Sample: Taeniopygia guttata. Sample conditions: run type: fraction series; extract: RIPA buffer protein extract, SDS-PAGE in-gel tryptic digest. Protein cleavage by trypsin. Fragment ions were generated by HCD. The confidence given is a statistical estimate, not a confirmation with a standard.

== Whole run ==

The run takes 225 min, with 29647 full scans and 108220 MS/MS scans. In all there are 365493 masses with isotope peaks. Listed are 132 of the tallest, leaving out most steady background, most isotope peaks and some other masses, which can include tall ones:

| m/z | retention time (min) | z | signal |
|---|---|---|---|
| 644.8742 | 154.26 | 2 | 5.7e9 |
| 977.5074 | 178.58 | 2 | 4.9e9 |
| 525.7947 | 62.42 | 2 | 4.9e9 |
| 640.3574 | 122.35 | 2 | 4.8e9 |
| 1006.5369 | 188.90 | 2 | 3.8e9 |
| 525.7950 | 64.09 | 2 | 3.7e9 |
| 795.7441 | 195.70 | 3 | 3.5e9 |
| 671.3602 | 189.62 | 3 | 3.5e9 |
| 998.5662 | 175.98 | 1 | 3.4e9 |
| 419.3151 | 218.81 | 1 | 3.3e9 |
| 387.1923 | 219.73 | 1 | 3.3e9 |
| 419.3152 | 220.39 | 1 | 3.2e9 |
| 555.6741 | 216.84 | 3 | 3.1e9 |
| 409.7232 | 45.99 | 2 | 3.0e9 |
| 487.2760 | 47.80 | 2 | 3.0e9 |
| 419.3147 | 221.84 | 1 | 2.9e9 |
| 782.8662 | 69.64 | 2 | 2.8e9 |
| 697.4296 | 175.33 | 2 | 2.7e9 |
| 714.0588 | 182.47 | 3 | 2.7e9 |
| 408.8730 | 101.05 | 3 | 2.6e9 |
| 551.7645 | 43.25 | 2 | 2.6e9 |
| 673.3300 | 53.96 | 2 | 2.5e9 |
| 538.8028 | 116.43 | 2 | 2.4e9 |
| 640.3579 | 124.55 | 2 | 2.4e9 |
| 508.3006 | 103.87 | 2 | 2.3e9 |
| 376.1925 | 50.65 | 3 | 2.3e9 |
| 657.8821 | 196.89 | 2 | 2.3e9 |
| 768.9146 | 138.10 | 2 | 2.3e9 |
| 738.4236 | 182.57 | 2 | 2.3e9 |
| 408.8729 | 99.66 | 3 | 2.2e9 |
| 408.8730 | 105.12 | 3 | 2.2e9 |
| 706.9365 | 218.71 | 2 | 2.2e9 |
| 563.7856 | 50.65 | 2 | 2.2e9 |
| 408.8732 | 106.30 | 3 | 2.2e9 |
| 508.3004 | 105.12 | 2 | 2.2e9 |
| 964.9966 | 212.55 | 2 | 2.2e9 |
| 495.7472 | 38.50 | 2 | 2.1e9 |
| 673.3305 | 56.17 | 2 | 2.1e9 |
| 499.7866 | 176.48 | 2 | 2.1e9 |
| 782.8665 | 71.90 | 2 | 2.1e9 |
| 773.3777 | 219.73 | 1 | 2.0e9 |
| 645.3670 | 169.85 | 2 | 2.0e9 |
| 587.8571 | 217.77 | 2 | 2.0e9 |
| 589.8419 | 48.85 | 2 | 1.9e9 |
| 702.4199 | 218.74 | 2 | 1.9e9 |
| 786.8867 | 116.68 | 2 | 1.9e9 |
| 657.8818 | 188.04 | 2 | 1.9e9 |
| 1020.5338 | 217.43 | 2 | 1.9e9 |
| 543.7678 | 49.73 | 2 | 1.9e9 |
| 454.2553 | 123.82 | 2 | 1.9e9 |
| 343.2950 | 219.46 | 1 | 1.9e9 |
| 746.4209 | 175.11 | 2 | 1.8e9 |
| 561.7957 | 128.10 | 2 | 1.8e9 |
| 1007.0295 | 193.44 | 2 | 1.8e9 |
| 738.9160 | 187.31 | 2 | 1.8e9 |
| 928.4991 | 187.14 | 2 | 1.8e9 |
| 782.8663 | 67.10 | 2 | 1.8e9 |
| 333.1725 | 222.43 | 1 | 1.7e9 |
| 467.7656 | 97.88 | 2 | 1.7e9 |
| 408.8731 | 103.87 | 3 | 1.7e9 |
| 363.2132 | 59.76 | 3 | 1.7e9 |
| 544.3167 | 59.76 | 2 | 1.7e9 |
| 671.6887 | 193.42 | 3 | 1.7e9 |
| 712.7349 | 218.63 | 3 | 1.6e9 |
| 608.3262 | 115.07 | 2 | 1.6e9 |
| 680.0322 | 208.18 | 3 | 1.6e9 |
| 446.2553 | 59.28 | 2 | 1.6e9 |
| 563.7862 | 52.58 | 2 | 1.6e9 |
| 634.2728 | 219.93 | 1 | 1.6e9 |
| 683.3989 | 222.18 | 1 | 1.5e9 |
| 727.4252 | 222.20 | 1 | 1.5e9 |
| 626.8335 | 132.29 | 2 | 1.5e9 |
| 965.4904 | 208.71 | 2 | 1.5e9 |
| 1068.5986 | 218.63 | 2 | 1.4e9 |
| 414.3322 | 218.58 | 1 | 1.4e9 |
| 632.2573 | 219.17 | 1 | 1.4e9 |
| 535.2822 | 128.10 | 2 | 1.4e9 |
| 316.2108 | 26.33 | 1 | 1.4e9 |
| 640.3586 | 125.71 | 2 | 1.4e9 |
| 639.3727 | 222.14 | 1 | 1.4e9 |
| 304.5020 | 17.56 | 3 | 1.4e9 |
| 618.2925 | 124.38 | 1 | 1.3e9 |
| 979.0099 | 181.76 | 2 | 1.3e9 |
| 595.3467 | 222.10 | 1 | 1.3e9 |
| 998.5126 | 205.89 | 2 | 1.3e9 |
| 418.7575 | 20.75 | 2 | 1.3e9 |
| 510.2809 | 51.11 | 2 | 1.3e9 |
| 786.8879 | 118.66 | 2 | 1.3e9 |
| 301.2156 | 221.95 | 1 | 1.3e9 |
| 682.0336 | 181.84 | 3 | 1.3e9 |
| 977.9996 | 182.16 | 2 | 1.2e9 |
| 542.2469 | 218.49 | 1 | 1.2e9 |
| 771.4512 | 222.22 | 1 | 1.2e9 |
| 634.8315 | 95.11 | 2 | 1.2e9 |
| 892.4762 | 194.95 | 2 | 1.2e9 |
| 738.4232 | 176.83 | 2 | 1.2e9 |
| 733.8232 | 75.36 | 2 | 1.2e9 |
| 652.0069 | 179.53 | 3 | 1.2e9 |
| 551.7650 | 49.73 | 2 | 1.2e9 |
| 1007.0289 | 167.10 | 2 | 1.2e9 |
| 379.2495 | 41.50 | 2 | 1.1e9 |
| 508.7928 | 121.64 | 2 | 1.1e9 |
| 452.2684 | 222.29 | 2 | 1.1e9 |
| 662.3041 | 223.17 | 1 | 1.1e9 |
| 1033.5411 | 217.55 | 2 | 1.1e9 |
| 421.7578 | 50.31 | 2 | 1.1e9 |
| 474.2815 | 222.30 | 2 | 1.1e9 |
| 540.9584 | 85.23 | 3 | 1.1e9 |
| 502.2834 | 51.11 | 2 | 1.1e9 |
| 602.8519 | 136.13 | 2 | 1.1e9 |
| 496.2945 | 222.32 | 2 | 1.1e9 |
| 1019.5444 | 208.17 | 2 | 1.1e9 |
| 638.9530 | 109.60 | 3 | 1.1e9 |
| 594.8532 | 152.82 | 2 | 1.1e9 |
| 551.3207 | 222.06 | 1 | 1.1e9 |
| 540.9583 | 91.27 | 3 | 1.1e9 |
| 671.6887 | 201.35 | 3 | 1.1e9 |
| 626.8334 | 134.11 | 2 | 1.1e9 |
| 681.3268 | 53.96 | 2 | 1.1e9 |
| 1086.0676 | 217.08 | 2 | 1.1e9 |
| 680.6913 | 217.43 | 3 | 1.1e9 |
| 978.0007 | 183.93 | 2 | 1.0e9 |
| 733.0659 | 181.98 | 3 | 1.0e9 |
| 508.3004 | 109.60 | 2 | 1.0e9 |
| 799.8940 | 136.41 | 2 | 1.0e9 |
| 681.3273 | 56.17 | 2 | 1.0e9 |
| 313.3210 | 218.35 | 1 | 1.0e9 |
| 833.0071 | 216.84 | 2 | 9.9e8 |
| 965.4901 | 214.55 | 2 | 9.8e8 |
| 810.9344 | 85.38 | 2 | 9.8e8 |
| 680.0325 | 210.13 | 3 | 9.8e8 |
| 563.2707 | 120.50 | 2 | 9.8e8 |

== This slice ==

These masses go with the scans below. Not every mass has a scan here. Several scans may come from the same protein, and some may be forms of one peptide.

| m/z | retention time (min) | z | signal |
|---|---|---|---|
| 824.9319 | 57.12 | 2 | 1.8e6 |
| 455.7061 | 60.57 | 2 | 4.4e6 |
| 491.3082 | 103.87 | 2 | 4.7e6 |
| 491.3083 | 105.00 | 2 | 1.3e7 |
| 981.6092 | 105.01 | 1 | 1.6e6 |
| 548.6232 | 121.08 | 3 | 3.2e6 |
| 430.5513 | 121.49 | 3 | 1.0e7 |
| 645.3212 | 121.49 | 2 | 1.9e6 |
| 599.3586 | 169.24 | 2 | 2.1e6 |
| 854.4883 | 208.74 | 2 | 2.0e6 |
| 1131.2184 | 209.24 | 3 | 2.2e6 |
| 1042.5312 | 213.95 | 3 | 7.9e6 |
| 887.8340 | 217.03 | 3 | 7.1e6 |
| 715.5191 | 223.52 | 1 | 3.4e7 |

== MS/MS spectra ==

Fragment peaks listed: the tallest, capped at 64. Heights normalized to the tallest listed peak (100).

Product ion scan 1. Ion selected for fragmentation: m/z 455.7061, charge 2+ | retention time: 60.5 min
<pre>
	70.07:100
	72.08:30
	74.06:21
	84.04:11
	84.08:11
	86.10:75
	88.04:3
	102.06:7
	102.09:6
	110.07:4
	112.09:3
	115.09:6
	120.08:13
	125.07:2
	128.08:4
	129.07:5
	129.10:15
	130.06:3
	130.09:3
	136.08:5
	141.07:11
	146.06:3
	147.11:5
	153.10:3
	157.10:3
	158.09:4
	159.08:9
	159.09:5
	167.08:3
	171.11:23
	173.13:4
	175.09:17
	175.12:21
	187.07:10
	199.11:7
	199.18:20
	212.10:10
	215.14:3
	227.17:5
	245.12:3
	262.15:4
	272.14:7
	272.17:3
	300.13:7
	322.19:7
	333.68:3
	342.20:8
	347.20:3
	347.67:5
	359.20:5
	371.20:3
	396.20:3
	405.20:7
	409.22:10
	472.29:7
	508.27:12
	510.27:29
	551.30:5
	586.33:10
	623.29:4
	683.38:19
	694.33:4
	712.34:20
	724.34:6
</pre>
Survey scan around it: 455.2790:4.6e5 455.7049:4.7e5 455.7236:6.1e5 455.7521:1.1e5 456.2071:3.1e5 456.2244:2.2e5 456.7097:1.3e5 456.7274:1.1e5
Fragment matches: 74.06 = Imm-T, 88.04 = Imm-D, 112.09 = Imm-R-NH3, 120.08 = Imm-F, 158.09 = y1-NH3, 159.08 = a2, 159.09 = Imm-W, 175.12 = y1, 187.07 = b2, 322.19 = y2, 508.27 = y3, 623.29 = y4, 724.34 = y5
Rank 1: ADTDWFR
Posterior probability: 0.90
Could also be: none in contention
Likely co-fragmented peptide: ILPNLSPR (2+, m/z 455.28): 227.17 = b2, 272.17 = y2, 359.20 = y3, 472.29 = y4, 586.33 = y5, 683.38 = y6

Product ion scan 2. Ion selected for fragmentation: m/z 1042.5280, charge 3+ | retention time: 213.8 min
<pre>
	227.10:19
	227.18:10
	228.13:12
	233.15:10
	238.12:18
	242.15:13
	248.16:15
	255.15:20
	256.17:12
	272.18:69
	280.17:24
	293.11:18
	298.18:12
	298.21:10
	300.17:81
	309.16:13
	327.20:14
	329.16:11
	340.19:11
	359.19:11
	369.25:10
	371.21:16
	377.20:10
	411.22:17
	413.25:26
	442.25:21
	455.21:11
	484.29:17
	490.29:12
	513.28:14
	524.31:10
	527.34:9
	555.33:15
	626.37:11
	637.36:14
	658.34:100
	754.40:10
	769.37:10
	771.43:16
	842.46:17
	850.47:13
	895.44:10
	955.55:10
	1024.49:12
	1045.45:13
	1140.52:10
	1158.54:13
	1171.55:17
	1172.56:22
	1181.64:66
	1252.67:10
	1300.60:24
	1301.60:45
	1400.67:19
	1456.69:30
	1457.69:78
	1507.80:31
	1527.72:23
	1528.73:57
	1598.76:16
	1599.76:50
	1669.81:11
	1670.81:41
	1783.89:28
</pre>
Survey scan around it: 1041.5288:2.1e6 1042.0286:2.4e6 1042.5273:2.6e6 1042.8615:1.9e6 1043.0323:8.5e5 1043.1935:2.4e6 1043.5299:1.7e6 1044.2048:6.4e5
Fragment matches: 280.17 = internal PVT-H2O, 293.11 = b2, 298.18 = internal PVT, 298.21 = internal IAI, 340.19 = internal EIP, 411.22 = internal APEI, 455.21 = internal PELD, 524.31 = internal PEIAI, 658.34 = y6, 754.40 = y15²⁺, 771.43 = y7, 842.46 = y8, 955.55 = y9, 1045.45 = b8, 1140.52 = b9-H2O, 1158.54 = b9, 1181.64 = y11, 1507.80 = y15
Rank 1: YEFSIEFEIPVTYPGTAPEIAIPELDGK
Posterior probability: 0.90
Could also be: none in contention

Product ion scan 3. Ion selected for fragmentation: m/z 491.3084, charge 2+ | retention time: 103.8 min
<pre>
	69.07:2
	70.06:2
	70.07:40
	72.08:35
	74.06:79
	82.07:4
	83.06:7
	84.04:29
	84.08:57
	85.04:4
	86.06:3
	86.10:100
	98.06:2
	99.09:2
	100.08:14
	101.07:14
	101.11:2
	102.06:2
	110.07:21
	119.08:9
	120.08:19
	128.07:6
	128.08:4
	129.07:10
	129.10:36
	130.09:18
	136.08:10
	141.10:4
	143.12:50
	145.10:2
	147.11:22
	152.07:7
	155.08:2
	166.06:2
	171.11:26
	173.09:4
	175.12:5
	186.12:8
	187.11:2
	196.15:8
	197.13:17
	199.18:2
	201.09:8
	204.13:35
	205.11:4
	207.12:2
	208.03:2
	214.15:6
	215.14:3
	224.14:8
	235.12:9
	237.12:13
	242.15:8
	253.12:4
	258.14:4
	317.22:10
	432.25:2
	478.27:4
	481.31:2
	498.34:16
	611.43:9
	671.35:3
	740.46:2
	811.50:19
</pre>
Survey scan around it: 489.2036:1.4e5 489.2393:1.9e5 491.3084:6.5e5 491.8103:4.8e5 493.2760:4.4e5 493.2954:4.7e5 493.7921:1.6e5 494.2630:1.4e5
Fragment matches: 70.07 = Imm-P, 72.08 = Imm-V, 84.04 = Imm-E-H2O, 86.10 = Imm-L/I, 102.06 = Imm-E, 143.12 = a2, 171.11 = b2, 175.12 = y1, 214.15 = a3, 224.14 = b3-H2O, 242.15 = b3, 481.31 = y4-NH3, 498.34 = y4, 611.43 = y5, 811.50 = y7
Rank 1: AVAELPLLR
Posterior probability: 0.99
Could also be: none in contention

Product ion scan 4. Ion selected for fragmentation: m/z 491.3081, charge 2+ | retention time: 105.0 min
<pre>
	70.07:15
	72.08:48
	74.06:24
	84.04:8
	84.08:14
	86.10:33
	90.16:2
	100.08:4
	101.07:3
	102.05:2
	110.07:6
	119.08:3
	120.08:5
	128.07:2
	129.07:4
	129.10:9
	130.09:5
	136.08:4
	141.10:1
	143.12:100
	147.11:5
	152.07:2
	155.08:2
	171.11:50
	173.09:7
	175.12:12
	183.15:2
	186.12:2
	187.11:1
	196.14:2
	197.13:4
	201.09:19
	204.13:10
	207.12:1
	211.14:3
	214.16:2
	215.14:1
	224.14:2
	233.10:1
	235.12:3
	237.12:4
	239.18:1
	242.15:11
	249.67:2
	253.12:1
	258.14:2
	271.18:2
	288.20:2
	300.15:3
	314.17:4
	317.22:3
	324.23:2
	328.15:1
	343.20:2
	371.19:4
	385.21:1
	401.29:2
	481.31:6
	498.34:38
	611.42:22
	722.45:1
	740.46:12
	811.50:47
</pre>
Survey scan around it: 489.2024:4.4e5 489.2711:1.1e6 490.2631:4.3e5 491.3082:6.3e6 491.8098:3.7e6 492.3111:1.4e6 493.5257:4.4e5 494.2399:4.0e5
Same precursor as scan 3. The peaks in common include that scan's b2, b3, y1, y4, y5 and y7.
Fragment matches: 70.07 = Imm-P, 72.08 = Imm-V, 84.04 = Imm-E-H2O, 86.10 = Imm-L/I, 102.05 = Imm-E, 143.12 = a2, 171.11 = b2, 173.09 = internal AE-CO, 175.12 = y1, 183.15 = internal LP-CO, 201.09 = internal AE, 211.14 = internal LP, 214.16 = a3, 224.14 = b3-H2O, 242.15 = b3, 249.67 = y4²⁺, 271.18 = y2-NH3, 288.20 = y2, 300.15 = internal VAE, 314.17 = internal AEL, 324.23 = internal LPL, 343.20 = a4, 371.19 = b4, 401.29 = y3, 481.31 = y4-NH3, 498.34 = y4, 611.42 = y5, 722.45 = y6-H2O, 740.46 = y6, 811.50 = y7
Rank 1: AVAELPLLR
Posterior probability: 0.99
Could also be: none in contention

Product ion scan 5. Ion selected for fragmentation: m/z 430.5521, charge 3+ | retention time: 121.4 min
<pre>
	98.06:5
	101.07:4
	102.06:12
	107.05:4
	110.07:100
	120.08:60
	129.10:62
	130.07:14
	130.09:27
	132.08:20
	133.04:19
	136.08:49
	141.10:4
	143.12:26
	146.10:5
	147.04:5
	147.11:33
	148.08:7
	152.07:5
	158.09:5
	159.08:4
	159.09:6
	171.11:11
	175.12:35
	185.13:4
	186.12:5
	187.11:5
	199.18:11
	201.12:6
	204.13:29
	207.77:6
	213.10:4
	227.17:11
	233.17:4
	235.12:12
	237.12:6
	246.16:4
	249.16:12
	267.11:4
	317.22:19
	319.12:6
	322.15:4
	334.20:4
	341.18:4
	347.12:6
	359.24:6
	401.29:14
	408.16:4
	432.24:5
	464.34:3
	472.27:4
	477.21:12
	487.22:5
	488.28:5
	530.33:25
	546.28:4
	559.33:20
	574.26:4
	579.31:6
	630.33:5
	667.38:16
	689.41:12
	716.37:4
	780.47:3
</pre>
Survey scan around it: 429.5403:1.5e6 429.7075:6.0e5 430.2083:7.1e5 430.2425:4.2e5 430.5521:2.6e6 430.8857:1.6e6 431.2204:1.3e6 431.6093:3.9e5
Fragment matches: 102.06 = Imm-E, 110.07 = Imm-H, 133.04 = a1, 136.08 = Imm-Y, 158.09 = y1-NH3, 159.09 = Imm-W, 175.12 = y1, 319.12 = a2, 334.20 = y5²⁺, 347.12 = b2, 401.29 = y3, 472.27 = y7²⁺, 530.33 = y4, 667.38 = y5, 780.47 = y6
Rank 1: C[Carbamidomethyl]WYIHELLR
Posterior probability: 0.99
Could also be: none in contention

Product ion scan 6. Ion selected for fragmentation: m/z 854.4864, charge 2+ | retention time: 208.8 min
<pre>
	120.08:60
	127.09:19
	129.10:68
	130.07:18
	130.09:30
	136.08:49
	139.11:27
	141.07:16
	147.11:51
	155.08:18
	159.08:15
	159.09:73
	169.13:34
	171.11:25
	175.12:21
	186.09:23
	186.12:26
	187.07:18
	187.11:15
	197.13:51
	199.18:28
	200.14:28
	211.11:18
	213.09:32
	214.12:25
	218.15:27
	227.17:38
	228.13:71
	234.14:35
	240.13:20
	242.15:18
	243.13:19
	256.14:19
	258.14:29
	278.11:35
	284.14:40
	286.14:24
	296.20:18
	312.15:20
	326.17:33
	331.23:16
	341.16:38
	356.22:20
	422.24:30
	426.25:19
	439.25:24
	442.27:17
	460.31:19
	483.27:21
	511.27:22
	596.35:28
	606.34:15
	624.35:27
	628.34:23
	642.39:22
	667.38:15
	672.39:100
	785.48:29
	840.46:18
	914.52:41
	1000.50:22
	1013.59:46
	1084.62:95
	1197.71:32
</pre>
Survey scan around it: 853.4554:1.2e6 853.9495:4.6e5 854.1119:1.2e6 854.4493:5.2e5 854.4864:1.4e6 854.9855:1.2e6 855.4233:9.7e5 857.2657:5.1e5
Fragment matches: 129.10 = y1-H2O, 130.09 = y1-NH3, 147.11 = y1, 159.09 = Imm-W, 171.11 = b2, 200.14 = a3, 228.13 = b3, 234.14 = y2, 326.17 = internal IPD, 341.16 = internal GPW, 439.25 = internal VEIP, 460.31 = y4, 483.27 = a5, 511.27 = b5, 596.35 = a6, 606.34 = b6-H2O, 624.35 = b6, 672.39 = y6, 785.48 = y7, 914.52 = y8, 1013.59 = y9, 1084.62 = y10, 1197.71 = y11
Rank 1: GLGPWLAVEIPDLISK
Posterior probability: 0.99
Could also be: none in contention

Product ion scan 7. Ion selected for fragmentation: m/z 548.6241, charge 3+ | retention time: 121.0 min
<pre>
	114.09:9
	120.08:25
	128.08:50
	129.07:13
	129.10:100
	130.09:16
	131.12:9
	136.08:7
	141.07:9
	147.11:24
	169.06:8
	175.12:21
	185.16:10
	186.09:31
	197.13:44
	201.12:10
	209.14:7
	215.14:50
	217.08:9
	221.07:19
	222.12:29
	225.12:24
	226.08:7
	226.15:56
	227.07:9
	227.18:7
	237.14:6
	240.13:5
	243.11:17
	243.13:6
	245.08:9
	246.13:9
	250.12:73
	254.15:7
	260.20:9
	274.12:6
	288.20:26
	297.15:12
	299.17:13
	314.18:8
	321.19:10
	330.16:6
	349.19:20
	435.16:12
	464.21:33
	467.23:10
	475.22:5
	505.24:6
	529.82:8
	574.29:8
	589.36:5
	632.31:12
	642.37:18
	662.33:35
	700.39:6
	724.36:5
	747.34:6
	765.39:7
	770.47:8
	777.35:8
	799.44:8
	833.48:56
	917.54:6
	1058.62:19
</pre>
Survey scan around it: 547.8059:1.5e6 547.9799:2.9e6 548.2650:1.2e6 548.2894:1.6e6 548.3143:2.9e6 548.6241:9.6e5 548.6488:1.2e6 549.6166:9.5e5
Fragment matches: 120.08 = Imm-F, 175.12 = y1, 246.13 = a2, 274.12 = b2, 642.37 = y5, 765.39 = y12²⁺, 770.47 = y6, 917.54 = y7
Rank 1: IC[Carbamidomethyl]LSDHFKPLWAR via the M+1 peak
Posterior probability: 0.80
Could also be: something else (prob. 0.20)

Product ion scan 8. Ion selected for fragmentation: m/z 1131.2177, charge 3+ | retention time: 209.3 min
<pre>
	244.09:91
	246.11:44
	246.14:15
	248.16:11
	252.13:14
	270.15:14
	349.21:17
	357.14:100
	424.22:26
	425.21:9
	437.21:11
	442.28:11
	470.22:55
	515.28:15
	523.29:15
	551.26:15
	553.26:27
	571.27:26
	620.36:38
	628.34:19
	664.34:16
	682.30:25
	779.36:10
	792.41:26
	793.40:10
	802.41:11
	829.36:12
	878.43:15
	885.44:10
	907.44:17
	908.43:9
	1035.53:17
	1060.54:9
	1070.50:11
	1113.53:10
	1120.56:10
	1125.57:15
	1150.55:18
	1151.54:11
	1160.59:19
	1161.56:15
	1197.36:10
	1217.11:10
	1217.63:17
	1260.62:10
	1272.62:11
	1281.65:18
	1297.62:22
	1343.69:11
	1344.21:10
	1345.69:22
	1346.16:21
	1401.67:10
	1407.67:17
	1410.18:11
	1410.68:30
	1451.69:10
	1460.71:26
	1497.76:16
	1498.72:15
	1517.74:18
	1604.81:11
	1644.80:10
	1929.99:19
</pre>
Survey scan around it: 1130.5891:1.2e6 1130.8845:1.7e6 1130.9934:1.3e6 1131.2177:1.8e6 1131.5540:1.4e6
Fragment matches: 248.16 = y2, 349.21 = y3, 620.36 = y6, 792.41 = y8, 907.44 = y9, 1035.53 = y10, 1060.54 = y19²⁺, 1150.55 = y11, 1272.62 = y23-NH3²⁺, 1297.62 = y12, 1345.69 = y24²⁺, 1497.76 = y14, 1644.80 = y15
Rank 1: [Acetyl]-MADQLTEEQIAEFKAFSLFDKDGDGTITTK
Posterior probability: 0.90
Could also be: none in contention

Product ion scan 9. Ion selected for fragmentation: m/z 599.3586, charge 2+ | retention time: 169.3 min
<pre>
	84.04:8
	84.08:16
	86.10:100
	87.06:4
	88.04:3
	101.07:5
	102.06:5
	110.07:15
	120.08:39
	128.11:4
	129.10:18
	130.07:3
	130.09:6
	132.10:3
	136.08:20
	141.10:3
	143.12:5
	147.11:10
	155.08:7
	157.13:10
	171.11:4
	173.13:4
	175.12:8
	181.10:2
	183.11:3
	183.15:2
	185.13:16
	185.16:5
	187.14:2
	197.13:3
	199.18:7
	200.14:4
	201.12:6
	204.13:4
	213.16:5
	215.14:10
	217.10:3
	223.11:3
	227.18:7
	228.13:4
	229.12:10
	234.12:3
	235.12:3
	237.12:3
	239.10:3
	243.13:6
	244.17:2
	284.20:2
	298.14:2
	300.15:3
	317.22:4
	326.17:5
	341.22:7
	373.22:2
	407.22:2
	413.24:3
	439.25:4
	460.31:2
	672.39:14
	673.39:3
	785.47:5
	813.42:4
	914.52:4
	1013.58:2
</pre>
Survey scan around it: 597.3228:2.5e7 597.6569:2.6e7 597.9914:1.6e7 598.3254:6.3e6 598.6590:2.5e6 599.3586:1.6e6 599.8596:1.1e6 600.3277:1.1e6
Compared with scan 6, the neutral mass is about 510.26 Da lighter. Shared peaks include scan 6's y1, y4, y6, y7, y8 and y9.
Fragment matches: 84.04 = Imm-E-H2O, 84.08 = Imm-K-NH3, 86.10 = Imm-L/I, 88.04 = Imm-D, 102.06 = Imm-E, 129.10 = y1-H2O, 130.09 = y1-NH3, 147.11 = y1, 157.13 = a2, 185.13 = b2, 284.20 = b3, 300.15 = internal AVE, 326.17 = internal IPD, 413.24 = b4, 460.31 = y4, 672.39 = y6, 785.47 = y7, 914.52 = y8, 1013.58 = y9
Rank 1: LAVEIPDLISK
Posterior probability: 0.99
Could also be: none in contention

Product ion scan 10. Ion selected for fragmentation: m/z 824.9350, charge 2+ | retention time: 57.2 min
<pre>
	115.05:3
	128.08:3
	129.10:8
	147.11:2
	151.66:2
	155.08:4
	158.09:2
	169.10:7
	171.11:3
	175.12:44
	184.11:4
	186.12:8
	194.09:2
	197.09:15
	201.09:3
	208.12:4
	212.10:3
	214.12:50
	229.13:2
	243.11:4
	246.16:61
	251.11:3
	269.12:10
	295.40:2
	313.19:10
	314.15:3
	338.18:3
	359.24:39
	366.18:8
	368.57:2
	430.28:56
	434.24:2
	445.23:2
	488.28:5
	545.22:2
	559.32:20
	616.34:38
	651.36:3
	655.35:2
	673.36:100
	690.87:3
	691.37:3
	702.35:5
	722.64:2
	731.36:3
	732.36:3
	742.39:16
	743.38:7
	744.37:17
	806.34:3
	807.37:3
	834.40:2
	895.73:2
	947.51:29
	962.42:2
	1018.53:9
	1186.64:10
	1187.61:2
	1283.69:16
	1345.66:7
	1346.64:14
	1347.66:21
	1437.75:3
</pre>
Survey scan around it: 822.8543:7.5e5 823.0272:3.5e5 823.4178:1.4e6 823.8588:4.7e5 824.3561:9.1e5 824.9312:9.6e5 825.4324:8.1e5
Fragment matches: 115.05 = b2, 158.09 = y1-NH3, 175.12 = y1, 184.11 = a3, 194.09 = b3-H2O, 212.10 = b3, 251.11 = b4-H2O, 269.12 = b4, 338.18 = a5, 366.18 = b5, 434.24 = internal PPPAA, 445.23 = b6-H2O, 651.36 = y7, 690.87 = y16²⁺, 691.37 = y16²⁺ M+1, 702.35 = b9, 947.51 = y11, 1018.53 = y12, 1186.64 = y14, 1283.69 = y15, 1437.75 = y17
Rank 1: GGPGPPPAAPGAAPGPAGPR
Posterior probability: 0.90
Could also be: none in contention

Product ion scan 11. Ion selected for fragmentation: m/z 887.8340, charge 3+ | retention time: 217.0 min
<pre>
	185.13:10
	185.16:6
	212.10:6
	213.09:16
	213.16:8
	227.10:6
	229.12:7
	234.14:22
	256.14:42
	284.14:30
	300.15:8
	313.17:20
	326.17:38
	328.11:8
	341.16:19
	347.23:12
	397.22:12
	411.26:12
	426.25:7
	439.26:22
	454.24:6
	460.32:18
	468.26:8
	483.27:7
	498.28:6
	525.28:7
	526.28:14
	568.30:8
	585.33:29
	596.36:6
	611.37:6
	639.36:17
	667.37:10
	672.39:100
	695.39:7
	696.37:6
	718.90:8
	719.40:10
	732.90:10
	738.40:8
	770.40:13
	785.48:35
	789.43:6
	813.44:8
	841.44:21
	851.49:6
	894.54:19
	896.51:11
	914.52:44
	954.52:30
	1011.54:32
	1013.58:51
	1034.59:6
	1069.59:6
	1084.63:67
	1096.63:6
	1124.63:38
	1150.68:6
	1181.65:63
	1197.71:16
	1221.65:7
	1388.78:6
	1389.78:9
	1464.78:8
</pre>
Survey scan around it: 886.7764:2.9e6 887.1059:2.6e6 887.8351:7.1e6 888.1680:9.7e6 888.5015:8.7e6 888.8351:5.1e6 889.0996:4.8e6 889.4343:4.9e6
Against scan 6, this peptide measures about 953.52 Da heavier. The peaks in common include that scan's y2, y4, y6, y7, y8, y9, y10 and y11. Shifted by that mass: scan 6's b2 to 1124.63 (b11 here), b3 to 1181.65 (b12 here), b5 to 1464.78 (b14 here).
Fragment matches: 185.13 = internal LA, 213.09 = internal PD, 229.12 = internal VE, 234.14 = y2, 256.14 = internal PW-CO, 284.14 = internal PW, 300.15 = internal AVE, 326.17 = internal IPD, 341.16 = internal GPW, 347.23 = y3, 397.22 = internal PWL, 439.26 = internal VEIP, 460.32 = y4, 468.26 = internal PWLA, 498.28 = a5, 526.28 = b5, 611.37 = a6, 639.36 = b6, 672.39 = y6, 696.37 = internal PWLAVE, 732.90 = b14²⁺, 770.40 = b7, 785.48 = y7, 789.43 = b15²⁺, 841.44 = b8, 896.51 = y8-H2O, 914.52 = y8, 954.52 = b9, 1011.54 = b10, 1013.58 = y9, 1084.63 = y10, 1096.63 = a11, 1124.63 = b11, 1181.65 = b12, 1197.71 = y11, 1464.78 = b14
Rank 1: FGLAHLMALGLGPWLAVEIPDLISK
Posterior probability: 0.99
Could also be: none in contention

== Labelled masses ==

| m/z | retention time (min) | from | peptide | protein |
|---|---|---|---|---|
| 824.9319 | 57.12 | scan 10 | GGPGPPPAAPGAAPGPAGPR | PPP1R14B |
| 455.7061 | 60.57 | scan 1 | ADTDWFR | UFC1 |
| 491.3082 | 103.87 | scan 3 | AVAELPLLR | UFC1 |
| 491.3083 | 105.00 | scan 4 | AVAELPLLR | UFC1 |
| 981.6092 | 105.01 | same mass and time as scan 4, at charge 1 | AVAELPLLR | UFC1 |
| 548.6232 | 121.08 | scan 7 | IC[Carbamidomethyl]LSDHFKPLWAR via the M+1 peak (uncertain) | UFC1, if the peptide is right |
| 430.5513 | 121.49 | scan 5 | C[Carbamidomethyl]WYIHELLR | UFC1 |
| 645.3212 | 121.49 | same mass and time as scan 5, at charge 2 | C[Carbamidomethyl]WYIHELLR | UFC1 |
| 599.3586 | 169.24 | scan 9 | LAVEIPDLISK | UFC1 |
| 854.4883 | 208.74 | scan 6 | GLGPWLAVEIPDLISK | UFC1 |
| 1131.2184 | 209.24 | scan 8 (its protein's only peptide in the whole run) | [Acetyl]-MADQLTEEQIAEFKAFSLFDKDGDGTITTK | Putative calmodulin variant 1 (B5G4J3) (rests on one peptide) |
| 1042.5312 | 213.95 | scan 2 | YEFSIEFEIPVTYPGTAPEIAIPELDGK | UFC1 |
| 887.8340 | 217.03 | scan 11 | FGLAHLMALGLGPWLAVEIPDLISK | UFC1 |
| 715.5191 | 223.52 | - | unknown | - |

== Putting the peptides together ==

- Scans 1, 2, 3, 4, 5, 6, 9 and 11: 7 peptides of Ubiquitin-fold modifier-conjugating enzyme 1 (UFC1, A0A674HLC9). These scans cover residues 9-17, 49-55, 69-105 and 132-156 of its 164 residues. Scan 7 may belong here too.